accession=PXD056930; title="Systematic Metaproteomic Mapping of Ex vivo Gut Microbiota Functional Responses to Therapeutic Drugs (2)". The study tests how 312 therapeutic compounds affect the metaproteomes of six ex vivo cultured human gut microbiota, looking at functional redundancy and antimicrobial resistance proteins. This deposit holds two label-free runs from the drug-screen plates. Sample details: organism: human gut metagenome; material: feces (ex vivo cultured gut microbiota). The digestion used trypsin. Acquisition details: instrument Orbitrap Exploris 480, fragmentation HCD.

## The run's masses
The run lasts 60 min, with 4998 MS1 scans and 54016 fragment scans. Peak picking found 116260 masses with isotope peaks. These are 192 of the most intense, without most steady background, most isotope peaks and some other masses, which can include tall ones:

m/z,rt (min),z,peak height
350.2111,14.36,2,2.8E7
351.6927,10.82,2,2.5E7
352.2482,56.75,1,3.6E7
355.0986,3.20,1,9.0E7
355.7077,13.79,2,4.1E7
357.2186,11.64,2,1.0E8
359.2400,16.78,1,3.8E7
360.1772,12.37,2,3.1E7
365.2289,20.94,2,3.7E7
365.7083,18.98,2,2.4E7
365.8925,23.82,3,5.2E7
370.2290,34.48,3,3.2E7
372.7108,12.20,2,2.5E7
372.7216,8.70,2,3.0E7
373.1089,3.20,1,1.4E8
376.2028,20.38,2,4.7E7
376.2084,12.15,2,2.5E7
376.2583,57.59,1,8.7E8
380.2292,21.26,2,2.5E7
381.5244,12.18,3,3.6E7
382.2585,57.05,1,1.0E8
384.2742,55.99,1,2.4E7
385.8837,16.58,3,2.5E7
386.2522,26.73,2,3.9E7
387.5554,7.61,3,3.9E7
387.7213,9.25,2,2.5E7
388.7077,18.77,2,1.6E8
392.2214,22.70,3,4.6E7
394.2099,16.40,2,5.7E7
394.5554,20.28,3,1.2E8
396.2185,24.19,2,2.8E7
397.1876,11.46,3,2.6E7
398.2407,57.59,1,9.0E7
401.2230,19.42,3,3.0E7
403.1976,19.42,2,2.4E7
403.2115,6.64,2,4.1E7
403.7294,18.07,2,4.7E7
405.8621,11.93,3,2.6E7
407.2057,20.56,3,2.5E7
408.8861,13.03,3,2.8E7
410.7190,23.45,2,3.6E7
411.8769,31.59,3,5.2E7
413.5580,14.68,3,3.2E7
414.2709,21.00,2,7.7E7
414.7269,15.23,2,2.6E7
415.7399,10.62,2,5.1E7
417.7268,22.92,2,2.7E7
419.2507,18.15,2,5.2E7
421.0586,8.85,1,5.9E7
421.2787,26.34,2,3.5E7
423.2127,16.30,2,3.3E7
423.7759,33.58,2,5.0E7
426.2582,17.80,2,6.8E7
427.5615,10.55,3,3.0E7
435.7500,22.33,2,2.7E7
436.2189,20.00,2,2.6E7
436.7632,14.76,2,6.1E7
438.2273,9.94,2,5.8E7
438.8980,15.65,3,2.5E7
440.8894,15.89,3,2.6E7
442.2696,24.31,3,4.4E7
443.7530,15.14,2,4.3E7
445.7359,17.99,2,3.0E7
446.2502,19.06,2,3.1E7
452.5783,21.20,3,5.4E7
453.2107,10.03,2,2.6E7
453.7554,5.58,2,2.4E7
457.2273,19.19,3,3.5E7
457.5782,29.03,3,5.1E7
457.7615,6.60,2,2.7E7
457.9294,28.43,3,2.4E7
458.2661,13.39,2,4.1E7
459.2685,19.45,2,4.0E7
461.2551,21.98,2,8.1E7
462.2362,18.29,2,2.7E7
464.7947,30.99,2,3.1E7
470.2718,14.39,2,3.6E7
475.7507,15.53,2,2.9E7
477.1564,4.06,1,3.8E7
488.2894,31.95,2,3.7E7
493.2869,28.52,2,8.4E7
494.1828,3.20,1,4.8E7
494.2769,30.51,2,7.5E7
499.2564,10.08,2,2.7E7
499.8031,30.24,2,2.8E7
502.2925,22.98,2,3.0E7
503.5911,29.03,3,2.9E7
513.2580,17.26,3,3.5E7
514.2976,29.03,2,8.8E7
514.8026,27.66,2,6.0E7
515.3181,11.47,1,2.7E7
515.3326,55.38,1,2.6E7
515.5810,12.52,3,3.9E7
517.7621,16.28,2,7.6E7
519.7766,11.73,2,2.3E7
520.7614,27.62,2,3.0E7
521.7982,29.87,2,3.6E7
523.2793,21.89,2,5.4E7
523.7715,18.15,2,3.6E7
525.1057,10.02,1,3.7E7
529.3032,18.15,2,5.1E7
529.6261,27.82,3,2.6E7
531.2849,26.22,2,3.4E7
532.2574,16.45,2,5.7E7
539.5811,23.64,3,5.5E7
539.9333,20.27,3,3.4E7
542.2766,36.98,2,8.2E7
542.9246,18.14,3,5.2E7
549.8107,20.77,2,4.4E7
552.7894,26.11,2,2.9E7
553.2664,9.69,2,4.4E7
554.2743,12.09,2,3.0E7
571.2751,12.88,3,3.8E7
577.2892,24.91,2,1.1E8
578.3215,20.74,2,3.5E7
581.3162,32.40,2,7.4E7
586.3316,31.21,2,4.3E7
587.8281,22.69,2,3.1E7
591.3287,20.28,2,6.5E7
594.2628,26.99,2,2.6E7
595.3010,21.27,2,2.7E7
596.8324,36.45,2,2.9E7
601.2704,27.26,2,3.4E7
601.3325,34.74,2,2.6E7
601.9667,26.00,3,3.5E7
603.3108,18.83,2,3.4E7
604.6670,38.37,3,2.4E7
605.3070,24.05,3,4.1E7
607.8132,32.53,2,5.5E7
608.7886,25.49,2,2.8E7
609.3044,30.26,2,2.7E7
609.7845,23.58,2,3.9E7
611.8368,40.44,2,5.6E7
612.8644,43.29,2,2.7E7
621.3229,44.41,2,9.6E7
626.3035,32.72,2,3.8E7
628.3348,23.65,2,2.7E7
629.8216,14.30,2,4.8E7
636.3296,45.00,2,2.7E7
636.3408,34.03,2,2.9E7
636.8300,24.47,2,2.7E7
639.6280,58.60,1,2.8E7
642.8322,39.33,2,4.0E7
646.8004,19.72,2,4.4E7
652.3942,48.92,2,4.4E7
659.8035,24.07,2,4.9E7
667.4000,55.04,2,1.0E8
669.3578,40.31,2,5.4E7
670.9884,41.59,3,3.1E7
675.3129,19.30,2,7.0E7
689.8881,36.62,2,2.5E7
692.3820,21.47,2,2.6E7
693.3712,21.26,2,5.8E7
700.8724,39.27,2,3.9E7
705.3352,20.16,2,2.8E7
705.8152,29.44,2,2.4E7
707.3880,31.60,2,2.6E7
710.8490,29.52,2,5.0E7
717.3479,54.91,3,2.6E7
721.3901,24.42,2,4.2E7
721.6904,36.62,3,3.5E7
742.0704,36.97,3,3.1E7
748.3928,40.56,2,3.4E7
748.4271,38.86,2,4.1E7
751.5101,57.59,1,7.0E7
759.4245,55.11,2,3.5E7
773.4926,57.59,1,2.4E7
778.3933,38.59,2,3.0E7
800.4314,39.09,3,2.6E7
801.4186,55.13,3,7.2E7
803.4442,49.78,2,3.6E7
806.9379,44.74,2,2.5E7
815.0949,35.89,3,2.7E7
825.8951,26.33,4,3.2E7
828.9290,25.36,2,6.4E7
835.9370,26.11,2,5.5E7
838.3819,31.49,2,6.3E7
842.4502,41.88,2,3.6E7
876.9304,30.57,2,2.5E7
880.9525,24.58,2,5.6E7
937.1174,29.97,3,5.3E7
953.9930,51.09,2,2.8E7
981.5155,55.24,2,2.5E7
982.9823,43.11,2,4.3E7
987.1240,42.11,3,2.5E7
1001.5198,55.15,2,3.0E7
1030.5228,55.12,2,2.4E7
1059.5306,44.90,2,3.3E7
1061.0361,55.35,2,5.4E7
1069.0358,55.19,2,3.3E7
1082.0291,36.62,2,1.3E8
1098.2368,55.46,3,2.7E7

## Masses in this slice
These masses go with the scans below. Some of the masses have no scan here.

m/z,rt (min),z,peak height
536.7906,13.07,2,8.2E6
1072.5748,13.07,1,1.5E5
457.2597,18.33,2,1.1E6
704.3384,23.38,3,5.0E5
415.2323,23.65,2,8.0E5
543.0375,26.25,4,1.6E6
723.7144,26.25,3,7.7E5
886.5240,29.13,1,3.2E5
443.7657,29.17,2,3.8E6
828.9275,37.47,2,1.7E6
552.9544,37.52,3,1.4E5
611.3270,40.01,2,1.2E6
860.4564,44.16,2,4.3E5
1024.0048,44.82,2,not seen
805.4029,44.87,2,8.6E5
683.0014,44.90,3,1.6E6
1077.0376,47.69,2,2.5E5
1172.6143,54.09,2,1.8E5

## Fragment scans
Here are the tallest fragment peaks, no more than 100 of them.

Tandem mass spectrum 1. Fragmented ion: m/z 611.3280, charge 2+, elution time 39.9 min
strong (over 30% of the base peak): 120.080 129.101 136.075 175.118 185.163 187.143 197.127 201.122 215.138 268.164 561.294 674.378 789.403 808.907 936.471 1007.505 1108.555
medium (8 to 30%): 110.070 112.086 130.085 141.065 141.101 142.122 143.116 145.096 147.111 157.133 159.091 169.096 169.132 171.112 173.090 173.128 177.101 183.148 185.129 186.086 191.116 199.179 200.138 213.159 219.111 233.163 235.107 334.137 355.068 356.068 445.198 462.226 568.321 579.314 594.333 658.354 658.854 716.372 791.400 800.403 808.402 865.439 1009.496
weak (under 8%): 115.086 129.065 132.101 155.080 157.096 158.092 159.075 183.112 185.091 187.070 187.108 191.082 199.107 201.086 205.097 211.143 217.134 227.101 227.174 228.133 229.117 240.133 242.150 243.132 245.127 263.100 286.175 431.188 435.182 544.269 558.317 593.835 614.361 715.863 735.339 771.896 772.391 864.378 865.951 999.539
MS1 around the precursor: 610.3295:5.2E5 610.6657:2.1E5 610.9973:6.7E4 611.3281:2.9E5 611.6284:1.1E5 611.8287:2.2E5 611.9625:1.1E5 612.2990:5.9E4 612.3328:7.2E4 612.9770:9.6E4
First choice: ITAFDIVTGER
How sure: firm
Marked peaks: imm R-17 112.086, imm F 120.080, y1-17 158.092, y1 175.118, a2 187.143, b2-18 197.127, b2 215.138, b3-18 268.164, b3 286.175, internal-AFD 334.137, internal-TAFD 435.182, y4-17 445.198, y4 462.226, y5-17 544.269, y5 561.294, y6 674.378, y7 789.403, y8 936.471, y9 1007.505, y10 1108.555

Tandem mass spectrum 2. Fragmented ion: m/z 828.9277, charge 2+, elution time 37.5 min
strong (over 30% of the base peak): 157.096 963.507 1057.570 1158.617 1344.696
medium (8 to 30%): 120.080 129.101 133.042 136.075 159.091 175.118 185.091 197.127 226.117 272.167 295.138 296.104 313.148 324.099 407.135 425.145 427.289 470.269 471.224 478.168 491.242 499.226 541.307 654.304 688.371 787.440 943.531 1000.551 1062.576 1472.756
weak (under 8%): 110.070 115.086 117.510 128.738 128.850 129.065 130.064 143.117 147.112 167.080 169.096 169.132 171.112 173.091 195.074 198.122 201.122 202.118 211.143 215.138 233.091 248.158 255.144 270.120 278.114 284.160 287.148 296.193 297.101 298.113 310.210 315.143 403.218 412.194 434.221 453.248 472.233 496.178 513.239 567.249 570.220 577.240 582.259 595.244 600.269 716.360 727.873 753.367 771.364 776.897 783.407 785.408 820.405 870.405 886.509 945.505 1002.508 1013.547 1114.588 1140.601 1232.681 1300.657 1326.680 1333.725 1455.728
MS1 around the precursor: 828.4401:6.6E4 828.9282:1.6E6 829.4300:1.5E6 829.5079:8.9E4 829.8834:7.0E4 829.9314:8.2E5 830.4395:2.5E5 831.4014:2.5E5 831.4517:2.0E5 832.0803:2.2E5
First choice: SPQWTGGGVVFAPTPR
How sure: firm
Marked peaks: imm F 120.080, a2 157.096, imm W 159.091, b2-18 167.080, internal-AP 169.096, y1 175.118, b2 185.091, internal-PQ-28 198.122, internal-PQ 226.117, y2-17 255.144, y2 272.167, internal-QW-28 287.148, b3-18 295.138, b3 313.148, internal-QW 315.143, internal-PQW 412.194, y4 470.269, b4 499.226, internal-PQWT 513.239, y5 541.307, b5-18 582.259, b5 600.269, y6 688.371, y14-18^2 727.873, y15-17^2 776.897, y15^2 785.408, y7 787.440, p-17^2 820.405, b9 870.405, y8 886.509, y9 943.531, y10 1000.551, y11 1057.570, y12-18 1140.601, y12 1158.617, y13-18 1326.680, y13 1344.696, y14-17 1455.728, y14 1472.756
Probably co-isolated: C[Carbamidomethyl]YTAVVPLVYGGETK [z=2] - y1 147.112, y2 248.158, b2 324.099, b3 425.145, y4 434.221, y5 491.242, y6 654.304, y7 753.367, y9 963.507, y10 1062.576, y12 1232.681, y13 1333.725

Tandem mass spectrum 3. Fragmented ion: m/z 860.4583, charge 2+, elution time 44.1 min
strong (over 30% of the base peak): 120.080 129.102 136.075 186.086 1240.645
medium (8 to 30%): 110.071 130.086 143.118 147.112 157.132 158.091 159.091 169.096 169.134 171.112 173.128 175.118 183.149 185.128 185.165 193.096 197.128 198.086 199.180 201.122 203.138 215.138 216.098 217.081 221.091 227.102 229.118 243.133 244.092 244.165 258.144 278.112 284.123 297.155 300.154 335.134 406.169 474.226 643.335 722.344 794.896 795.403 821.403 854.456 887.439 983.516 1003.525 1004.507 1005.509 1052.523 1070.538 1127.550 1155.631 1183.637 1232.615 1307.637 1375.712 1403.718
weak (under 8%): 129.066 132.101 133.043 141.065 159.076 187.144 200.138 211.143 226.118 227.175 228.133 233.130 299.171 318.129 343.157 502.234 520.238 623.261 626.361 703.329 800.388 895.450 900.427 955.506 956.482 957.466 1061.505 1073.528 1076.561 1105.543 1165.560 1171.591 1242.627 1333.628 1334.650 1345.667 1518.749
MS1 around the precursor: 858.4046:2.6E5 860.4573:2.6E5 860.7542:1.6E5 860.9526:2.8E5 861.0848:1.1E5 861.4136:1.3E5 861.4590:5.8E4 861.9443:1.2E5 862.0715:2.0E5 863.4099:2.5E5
First choice: LADIGRVEESLGYNAI
How sure: good
Marked peaks: y1 132.101, imm Y 136.075, a2 157.132, b2 185.128, y2 203.138, internal-SLG 258.144, y3-18 299.171, b3 300.154, internal-GYN 335.134, internal-GYNA 406.169, y5-17 520.238, b6 626.361, b15^2 794.896, y15-17^2 795.403, b8 854.456, b9 983.516, b10-18 1052.523, b10 1070.538, a11 1155.631, b11 1183.637, y11-18 1232.615, b12 1240.645, y12 1307.637, a13 1375.712, b13 1403.718, y14-17 1518.749

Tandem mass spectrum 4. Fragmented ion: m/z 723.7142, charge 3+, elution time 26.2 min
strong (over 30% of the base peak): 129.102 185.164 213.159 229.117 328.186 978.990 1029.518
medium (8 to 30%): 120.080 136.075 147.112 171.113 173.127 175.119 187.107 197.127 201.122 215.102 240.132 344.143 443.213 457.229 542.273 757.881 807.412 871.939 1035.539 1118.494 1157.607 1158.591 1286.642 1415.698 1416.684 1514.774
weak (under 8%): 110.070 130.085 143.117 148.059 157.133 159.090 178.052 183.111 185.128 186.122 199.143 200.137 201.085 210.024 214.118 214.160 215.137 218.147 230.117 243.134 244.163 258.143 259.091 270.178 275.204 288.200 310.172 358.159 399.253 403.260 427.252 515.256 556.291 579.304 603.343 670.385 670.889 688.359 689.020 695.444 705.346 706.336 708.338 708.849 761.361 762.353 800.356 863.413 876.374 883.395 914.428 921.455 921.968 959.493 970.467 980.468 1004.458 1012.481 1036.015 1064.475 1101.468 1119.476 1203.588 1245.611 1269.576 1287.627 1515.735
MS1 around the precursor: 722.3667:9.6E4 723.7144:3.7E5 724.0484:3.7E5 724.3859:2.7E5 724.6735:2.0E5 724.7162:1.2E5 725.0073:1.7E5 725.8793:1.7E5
First choice: VIDVEVVEEKPAEEAEQKK
How sure: firm
Marked peaks: y1-18 129.102, y1-17 130.085, y1 147.112, a2 185.164, internal-DV-28 187.107, internal-VV 199.143, internal-AE 201.085, internal-ID-28 201.122, b2 213.159, b2 isotope 214.160, internal-DV 215.102, internal-ID 229.117, y4-17^2 258.143, internal-EE 259.091, y2 275.204, b3-18 310.172, b3 328.186, internal-DVE 344.143, internal-VEE 358.159, y3 403.260, b4 427.252, internal-DVEV 443.213, internal-IDVE 457.229, y9^2 515.256, b5 556.291, y10^2 579.304, y5 603.343, y12^2 708.338, y13^2 757.881, y14^2 807.412, y15-17^2 863.413, y15^2 871.939, y16^2 921.455, y17-17^2 970.467, y17^2 978.990, y9-17 1012.481, y9 1029.518, y18^2 1035.539, y10 1157.607, y11 1286.642, y12 1415.698, y13 1514.774

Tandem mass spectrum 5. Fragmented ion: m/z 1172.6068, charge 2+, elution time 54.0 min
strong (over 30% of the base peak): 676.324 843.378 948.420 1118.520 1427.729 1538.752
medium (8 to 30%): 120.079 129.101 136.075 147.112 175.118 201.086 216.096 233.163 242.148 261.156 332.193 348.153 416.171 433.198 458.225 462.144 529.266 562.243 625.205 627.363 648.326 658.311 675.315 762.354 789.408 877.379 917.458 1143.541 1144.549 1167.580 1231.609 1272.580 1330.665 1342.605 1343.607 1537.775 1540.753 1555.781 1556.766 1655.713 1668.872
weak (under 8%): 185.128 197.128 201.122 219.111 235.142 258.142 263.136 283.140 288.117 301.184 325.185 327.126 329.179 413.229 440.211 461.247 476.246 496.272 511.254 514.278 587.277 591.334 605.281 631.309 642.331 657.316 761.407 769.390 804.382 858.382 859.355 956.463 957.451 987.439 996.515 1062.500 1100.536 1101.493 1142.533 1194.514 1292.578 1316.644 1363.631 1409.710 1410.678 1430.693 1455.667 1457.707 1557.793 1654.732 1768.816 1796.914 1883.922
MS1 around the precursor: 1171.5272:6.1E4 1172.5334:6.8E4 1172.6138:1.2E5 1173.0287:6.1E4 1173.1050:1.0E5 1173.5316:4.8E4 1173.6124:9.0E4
First choice: LFAESGAIQPVLGIADSLEGDNK
How sure: firm
Marked peaks: imm F 120.079, y1-18 129.101, y1 147.112, internal-AI 185.128, internal-PV 197.128, internal-AE 201.086, internal-SL 201.122, internal-SGA 216.096, internal-FA 219.111, a2 233.163, internal-IQ 242.148, b2 261.156, internal-AES 288.117, internal-QPV 325.185, internal-SGAI 329.179, b3 332.193, internal-FAE 348.153, y4-17 416.171, y4 433.198, y5 562.243, b6-18 587.277, b6 605.281, a7 648.326, y6-18 657.316, b7-18 658.311, y6 675.315, b7 676.324, a8 761.407, y7 762.354, y15-18^2 769.390, b8 789.408, y8-18 859.355, y8 877.379, b9 917.458, y9 948.420, b10-18 996.515, y11-17 1101.493, y11 1118.520, y12 1231.609, y13 1330.665, y14-18 1409.710, y14-17 1410.678, y14 1427.729, y15-18 1537.775, y15-17 1538.752, y15 1555.781, y16 1668.872, y18 1796.914, y19 1883.922

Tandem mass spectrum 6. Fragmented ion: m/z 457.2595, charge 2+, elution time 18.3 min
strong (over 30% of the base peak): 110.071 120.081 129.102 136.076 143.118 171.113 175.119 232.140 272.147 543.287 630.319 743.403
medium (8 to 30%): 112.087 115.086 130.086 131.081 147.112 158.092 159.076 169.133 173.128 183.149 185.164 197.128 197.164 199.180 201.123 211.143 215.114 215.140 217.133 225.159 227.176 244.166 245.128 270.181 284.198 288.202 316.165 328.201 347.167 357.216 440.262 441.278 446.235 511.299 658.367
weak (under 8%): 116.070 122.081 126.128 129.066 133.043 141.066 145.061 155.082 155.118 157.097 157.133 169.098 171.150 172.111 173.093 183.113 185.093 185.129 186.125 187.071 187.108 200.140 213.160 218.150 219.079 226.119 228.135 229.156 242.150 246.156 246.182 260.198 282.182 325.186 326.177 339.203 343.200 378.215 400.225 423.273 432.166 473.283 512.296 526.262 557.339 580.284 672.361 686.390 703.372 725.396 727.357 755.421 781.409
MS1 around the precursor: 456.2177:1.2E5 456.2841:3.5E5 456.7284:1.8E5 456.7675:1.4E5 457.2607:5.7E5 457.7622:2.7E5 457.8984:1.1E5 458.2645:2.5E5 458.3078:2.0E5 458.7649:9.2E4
First choice: AVLSPVDGR
How sure: firm
Marked peaks: imm R-17 112.087, a2 143.118, y1-17 158.092, b2 171.113, y1 175.119, y2-17 215.114, y2 232.140, y5^2 272.147, b3 284.198, y3 347.167, y4 446.235, y5-17 526.262, y5 543.287, y6 630.319, y7-18 725.396, y7 743.403

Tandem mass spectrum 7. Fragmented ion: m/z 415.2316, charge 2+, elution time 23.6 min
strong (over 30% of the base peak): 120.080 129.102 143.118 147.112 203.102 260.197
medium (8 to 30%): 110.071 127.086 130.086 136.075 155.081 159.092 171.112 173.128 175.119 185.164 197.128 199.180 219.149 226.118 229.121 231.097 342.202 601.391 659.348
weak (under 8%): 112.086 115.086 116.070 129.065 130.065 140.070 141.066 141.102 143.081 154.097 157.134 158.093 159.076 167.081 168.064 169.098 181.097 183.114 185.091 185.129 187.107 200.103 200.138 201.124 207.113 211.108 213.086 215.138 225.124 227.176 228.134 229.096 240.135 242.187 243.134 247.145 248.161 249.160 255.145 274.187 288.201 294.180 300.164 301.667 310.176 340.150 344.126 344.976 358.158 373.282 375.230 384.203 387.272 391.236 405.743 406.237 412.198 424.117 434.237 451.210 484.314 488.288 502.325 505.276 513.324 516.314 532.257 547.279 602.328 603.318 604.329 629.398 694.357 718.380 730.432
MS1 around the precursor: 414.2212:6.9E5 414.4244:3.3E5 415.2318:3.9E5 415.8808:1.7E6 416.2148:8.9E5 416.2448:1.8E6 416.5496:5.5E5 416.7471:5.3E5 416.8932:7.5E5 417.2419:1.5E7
First choice: GIGPAWTK
How sure: good
Marked peaks: y1-18 129.102, y1-17 130.086, a2 143.118, y1 147.112, imm W 159.092, b2 171.112, a3 200.138, internal-GPA 226.118, b3 228.134, y2 248.161, y5^2 301.667, internal-GPAW 412.198, y3 434.237, y4 505.276, y5 602.328, y6 659.348

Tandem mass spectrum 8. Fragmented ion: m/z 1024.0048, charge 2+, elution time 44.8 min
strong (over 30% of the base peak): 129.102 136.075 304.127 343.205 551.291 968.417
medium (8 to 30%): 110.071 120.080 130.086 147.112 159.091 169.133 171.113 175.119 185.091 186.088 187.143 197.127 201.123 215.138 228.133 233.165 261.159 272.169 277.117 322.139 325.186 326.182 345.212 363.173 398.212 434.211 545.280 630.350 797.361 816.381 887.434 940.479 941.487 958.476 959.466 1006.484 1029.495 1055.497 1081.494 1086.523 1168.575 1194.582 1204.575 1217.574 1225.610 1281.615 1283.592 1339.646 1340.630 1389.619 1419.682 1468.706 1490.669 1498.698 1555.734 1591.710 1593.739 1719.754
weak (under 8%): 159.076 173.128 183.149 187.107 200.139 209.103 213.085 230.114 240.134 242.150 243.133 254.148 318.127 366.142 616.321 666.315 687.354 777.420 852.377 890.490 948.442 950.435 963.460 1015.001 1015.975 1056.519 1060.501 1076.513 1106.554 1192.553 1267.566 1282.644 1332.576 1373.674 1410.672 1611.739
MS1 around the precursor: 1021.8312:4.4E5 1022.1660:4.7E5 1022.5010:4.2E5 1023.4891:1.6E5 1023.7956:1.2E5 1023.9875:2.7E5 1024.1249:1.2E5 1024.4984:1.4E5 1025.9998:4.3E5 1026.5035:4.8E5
First choice: TLLGATTGDMGAAAEAAFGGHK
How sure: firm
Marked peaks: imm H 110.071, imm F 120.080, y1-18 129.102, y1-17 130.086, y1 147.112, a2 187.143, b2-18 197.127, b2 215.138, internal-GAT 230.114, internal-LGA 242.150, y4 398.212, y5 545.280, y6 616.321, y7 687.354, y9 887.434, y10-18 940.479, y10-18 isotope 941.487, y10 958.476, p-18^2 1015.001, y11 1029.495, y12 1086.523, y13 1217.574, y14 1332.576, y15 1389.619, y16 1490.669, y17 1591.710, y19 1719.754

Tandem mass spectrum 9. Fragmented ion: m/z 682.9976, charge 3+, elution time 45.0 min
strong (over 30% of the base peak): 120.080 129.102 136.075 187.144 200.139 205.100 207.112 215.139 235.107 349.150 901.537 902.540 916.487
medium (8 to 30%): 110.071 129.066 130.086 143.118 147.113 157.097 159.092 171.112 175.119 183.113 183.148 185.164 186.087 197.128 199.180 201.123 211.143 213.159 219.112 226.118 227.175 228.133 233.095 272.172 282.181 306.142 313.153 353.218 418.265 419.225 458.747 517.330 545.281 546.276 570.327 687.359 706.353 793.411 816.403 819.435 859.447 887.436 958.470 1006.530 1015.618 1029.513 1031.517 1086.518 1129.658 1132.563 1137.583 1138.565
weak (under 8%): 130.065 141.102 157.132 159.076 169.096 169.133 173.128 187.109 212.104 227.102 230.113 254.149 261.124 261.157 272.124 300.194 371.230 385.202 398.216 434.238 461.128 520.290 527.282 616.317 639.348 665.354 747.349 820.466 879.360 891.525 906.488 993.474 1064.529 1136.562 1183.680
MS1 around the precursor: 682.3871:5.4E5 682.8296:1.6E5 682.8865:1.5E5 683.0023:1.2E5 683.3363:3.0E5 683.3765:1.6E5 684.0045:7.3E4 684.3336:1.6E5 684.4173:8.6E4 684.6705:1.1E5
Same neutral mass as scan 8, at another charge and at about the same time. Recurring here: that scan's y4, y5, y6, y7, y9, y10, y11 and y12.
First choice: TLLGATTGDMGAAAEAAFGGHK
How sure: good
Marked peaks: imm H 110.071, imm F 120.080, y1-18 129.102, y1-17 130.086, y1 147.113, a2 187.144, b2-18 197.128, internal-GAT-18 212.104, b2 215.139, internal-GAT 230.113, internal-AAE 272.124, y4 398.216, y5 545.281, y6 616.317, y7 687.359, y8 816.403, y9 887.436, y10 958.470, y11 1029.513, y12 1086.518
Probably co-isolated: TMTDPIADMLTR [z=2] - y1 175.119, b2 233.095, y4 520.290, y6 706.353, y7 819.435, y8 916.487, y9 1031.517, y10 1132.563

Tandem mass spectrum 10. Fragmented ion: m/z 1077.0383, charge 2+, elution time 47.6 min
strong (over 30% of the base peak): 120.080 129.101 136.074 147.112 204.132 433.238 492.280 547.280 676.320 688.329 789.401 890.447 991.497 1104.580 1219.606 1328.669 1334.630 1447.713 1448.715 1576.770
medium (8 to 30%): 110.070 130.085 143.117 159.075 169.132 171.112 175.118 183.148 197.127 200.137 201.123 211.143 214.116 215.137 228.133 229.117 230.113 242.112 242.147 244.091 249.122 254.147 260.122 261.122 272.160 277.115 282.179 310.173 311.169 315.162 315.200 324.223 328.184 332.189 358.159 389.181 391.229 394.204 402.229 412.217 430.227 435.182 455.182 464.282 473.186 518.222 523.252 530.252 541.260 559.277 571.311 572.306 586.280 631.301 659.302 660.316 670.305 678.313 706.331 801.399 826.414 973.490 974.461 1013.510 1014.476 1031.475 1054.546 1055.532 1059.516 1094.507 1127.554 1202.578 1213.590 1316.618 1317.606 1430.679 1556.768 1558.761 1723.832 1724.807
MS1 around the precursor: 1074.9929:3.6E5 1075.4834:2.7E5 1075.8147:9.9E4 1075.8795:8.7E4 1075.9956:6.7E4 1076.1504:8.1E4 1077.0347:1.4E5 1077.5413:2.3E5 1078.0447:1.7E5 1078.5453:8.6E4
First choice: GLTGTFEIDDLTTLENTQGK
How sure: firm
Marked peaks: imm F 120.080, y1-18 129.101, y1-17 130.085, a2 143.117, y1 147.112, internal-TG 159.075, b2 171.112, internal-LT-18 197.127, internal-ID-28 201.123, y2 204.132, internal-LT 215.137, internal-ID 229.117, internal-TQ 230.113, internal-TGT-18 242.112, internal-EN 244.091, internal-TF 249.122, b3-18 254.147, internal-TGT 260.122, b3 272.160, internal-FE 277.115, b4-18 311.169, y3-17 315.162, y3 332.189, internal-EID 358.159, a5 402.229, b5-18 412.217, b5 430.227, y4 433.238, internal-GTFE 435.182, internal-EIDD 473.186, y5-17 530.252, y5 547.280, b6-18 559.277, y6-17 659.302, y6 676.320, b7-18 688.329, b7 706.331, y7 789.401, b8-18 801.399, y8 890.447, y9-18 973.490, y9-17 974.461, y9 991.497, y10 1104.580, y11-17 1202.578, y11 1219.606, y12-18 1316.618, y12-17 1317.606, y12 1334.630, y13-17 1430.679, y13 1447.713, y13 isotope 1448.715, y14-18 1558.761, y14 1576.770, y15 1723.832

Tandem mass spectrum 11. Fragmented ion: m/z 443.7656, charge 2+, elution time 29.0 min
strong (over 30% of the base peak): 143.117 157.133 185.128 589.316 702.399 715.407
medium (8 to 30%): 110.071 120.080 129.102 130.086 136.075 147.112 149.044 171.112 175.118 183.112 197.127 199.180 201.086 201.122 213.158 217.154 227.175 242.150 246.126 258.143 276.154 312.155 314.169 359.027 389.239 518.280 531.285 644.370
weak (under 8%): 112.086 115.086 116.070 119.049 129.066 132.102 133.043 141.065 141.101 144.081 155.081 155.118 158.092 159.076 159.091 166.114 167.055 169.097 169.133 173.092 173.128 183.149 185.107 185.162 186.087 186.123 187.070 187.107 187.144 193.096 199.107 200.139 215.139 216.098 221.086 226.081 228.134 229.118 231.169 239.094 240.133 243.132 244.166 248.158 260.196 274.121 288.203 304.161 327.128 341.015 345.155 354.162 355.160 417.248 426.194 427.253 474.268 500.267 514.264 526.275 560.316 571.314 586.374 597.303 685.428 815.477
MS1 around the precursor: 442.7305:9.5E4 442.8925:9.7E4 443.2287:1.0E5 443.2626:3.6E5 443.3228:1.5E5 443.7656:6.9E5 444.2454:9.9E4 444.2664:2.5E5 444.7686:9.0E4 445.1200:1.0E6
First choice: ALIAELEK
How sure: firm
Marked peaks: y1-18 129.102, y1-17 130.086, y1 147.112, a2 157.133, b2 185.128, y2-18 258.143, y2 276.154, internal-IAE 314.169, y3 389.239, internal-LIAE 427.253, y4-18 500.267, y4 518.280, y5 589.316, y6 702.399, y7 815.477

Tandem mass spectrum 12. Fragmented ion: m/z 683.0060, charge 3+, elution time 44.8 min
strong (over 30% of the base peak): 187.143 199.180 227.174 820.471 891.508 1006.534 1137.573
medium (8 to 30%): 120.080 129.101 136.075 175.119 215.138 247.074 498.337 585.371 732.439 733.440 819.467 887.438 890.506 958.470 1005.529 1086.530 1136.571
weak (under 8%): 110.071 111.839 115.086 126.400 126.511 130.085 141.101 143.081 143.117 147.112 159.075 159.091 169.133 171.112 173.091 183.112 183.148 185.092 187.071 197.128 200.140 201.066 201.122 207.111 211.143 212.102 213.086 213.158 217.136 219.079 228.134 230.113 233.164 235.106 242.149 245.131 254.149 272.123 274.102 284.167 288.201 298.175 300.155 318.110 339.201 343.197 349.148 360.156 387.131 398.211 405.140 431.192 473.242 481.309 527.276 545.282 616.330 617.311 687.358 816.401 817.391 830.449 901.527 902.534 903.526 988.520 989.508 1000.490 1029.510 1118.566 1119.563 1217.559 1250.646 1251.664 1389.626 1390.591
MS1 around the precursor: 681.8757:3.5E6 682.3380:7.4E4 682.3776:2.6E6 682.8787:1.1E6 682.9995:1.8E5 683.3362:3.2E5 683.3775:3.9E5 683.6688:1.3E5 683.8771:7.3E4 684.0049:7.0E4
The same neutral mass as scan 8, at another charge and at about the same time. The peaks in common include scan 8's y6, y7, y9, y10, y11, y12, y13 and y15.
First choice: TLLGATTGDMGAAAEAAFGGHK
How sure: firm
Marked peaks: imm H 110.071, imm F 120.080, y1-18 129.101, y1-17 130.085, y1 147.112, a2 187.143, b2-18 197.128, b2 215.138, y2 284.167, y6-17^2 300.155, y4 398.211, y5 545.282, y6 616.330, y7 687.358, y8 816.401, y9 887.438, y10 958.470, b11-18 1000.490, y11 1029.510, y12 1086.530, y13 1217.559, y15 1389.626

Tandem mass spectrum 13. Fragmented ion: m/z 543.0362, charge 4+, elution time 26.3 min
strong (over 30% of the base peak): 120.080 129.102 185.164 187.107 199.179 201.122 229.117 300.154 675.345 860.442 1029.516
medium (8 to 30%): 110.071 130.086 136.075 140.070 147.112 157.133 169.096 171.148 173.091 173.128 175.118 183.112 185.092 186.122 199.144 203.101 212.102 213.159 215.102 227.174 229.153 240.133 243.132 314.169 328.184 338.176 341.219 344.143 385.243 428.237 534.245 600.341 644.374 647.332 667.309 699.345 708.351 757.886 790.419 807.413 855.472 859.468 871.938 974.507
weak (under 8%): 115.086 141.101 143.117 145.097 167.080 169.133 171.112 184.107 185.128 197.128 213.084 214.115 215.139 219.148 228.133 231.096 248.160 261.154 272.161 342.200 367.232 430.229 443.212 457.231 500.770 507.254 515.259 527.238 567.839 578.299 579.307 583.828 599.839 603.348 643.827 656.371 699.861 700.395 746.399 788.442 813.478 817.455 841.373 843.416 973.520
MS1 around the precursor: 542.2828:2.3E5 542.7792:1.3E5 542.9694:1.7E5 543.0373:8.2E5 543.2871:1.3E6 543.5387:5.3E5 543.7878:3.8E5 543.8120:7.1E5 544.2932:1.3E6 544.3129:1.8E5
Same neutral mass as scan 4, at another charge and at about the same time. Shared peaks include that scan's y5, y9, y9^2, y10^2, y12^2, y13^2, y14^2 and y15^2.
First choice: VIDVEVVEEKPAEEAEQKK
How sure: firm
Marked peaks: y1-18 129.102, y1-17 130.086, y1 147.112, a2 185.164, b2 213.159, b3 328.184, y9^2 515.259, y10^2 579.307, y5 603.348, y11^2 643.827, y12-18^2 699.345, y12^2 708.351, y13^2 757.886, y14^2 807.413, y7-18 843.416, y15^2 871.938, y9 1029.516

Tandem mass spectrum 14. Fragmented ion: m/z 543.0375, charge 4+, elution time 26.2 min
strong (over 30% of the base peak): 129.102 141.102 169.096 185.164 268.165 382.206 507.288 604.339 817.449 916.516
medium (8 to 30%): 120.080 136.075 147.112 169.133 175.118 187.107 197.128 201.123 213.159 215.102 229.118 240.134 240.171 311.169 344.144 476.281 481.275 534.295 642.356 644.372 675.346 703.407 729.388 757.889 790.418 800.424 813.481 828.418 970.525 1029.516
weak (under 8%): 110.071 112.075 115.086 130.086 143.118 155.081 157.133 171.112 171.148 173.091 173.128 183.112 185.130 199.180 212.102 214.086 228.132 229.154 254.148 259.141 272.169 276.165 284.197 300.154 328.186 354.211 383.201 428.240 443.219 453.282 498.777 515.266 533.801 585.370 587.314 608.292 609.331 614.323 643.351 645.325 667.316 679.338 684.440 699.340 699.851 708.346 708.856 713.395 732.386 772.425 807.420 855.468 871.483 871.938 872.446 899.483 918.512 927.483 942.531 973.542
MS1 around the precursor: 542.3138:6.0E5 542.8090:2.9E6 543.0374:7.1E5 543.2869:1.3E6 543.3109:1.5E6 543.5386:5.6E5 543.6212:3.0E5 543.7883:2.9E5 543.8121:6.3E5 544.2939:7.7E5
Same neutral mass as scan 4, in a different charge state and at about the same time. Shared peaks include scan 4's b3, y1, y9, y9^2, y12^2, y13^2, y14^2 and y15^2.
First choice: VIDVEVVEEKPAEEAEQKK
How sure: good
Marked peaks: y1-18 129.102, y1-17 130.086, y1 147.112, a2 185.164, b2 213.159, b3 328.186, y9^2 515.266, y12-18^2 699.340, y12^2 708.346, y6 732.386, y13^2 757.889, y14^2 807.420, y15^2 871.938, y15^2 isotope 872.446, y9 1029.516

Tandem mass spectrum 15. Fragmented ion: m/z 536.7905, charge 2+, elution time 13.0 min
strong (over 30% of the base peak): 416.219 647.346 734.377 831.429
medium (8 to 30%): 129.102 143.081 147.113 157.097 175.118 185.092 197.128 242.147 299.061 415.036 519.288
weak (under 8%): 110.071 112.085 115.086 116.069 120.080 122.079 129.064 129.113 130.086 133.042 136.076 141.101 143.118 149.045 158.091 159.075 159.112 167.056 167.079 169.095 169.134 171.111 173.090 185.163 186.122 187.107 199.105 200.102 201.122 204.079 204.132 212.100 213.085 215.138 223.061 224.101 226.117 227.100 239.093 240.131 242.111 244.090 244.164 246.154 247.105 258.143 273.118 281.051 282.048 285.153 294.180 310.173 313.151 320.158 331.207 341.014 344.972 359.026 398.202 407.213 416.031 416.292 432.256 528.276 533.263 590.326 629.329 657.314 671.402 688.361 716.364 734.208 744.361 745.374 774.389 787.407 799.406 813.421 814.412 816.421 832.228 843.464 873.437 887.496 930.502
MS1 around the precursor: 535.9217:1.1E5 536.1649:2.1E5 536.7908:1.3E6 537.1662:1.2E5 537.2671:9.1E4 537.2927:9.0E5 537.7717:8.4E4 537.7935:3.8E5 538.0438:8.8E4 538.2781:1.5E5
First choice: AAVPSGASTGVR
How sure: firm
Marked peaks: imm R-17 112.085, a2 115.086, internal-GA 129.064, internal-GV-28 129.102, imm R 129.113, b2 143.081, internal-AV-28 143.118, internal-GV 157.097, y1-17 158.091, internal-AS 159.075, internal-PS-18 167.079, internal-VP-28 169.134, internal-AV 171.111, y1 175.118, internal-PS 185.092, internal-VP 197.128, internal-PSG-18 224.101, internal-PSG 242.111, b3 242.147, internal-TGV 258.143, internal-PSGA 313.151, y3 331.207, y9-18^2 407.213, y9^2 416.219, y4 432.256, y5 519.288, p-17^2 528.276, y6 590.326, y7-18 629.329, y7 647.346, y8-18 716.364, y8 734.377, y9-18 813.421, y9 831.429, y10 930.502

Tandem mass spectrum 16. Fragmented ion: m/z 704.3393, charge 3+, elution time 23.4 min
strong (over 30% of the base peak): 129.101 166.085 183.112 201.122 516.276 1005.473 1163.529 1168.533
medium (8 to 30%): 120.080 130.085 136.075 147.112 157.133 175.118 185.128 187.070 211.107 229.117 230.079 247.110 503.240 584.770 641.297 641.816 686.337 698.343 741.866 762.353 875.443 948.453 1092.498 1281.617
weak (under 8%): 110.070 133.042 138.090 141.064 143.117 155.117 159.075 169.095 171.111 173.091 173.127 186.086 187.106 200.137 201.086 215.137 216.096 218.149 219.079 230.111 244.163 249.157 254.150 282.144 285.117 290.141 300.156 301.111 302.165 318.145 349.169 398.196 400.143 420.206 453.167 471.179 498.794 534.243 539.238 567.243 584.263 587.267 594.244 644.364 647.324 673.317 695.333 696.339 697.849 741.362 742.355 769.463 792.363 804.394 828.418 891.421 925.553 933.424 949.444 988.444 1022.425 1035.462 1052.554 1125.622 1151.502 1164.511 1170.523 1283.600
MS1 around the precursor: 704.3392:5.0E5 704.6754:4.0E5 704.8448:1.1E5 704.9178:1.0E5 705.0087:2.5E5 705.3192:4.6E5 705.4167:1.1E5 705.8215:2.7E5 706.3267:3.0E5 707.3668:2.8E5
First choice: EVADNTSILYGGSC[Carbamidomethyl]KPSNAK
How sure: firm
Marked peaks: y1-18 129.101, y1-17 130.085, imm C(cam) 133.042, imm Y 136.075, internal-VA-28 143.117, y1 147.112, internal-AD-28 159.075, internal-VA 171.111, internal-NA 186.086, internal-AD 187.070, y2-18 200.137, a2 201.122, b2-18 211.107, internal-NT 216.096, y2 218.149, b2 229.117, b3-18 282.144, b3 300.156, internal-ADN 301.111, y10^2 503.240, y5 516.276, y11^2 584.770, y6 644.364, y13^2 697.849, y14^2 741.362, y14^2 isotope 741.866, y7 804.394, y8 891.421, y18-17^2 933.424, y9 948.453, y10-17 988.444, y10 1005.473, y11-17 1151.502, y11 1168.533, y12 1281.617

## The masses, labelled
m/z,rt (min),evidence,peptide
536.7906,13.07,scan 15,AAVPSGASTGVR
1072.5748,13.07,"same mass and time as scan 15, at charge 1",AAVPSGASTGVR
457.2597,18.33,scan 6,AVLSPVDGR
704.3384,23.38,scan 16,EVADNTSILYGGSC[Carbamidomethyl]KPSNAK
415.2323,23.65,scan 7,GIGPAWTK
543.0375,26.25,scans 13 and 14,VIDVEVVEEKPAEEAEQKK
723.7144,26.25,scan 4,VIDVEVVEEKPAEEAEQKK
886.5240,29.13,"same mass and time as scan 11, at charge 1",ALIAELEK
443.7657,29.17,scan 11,ALIAELEK
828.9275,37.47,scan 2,SPQWTGGGVVFAPTPR
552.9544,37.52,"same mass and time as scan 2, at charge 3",SPQWTGGGVVFAPTPR
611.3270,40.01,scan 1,ITAFDIVTGER
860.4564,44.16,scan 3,LADIGRVEESLGYNAI
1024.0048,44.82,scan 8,TLLGATTGDMGAAAEAAFGGHK
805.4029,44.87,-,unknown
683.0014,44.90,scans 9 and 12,TLLGATTGDMGAAAEAAFGGHK
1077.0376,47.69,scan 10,GLTGTFEIDDLTTLENTQGK
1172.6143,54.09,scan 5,LFAESGAIQPVLGIADSLEGDNK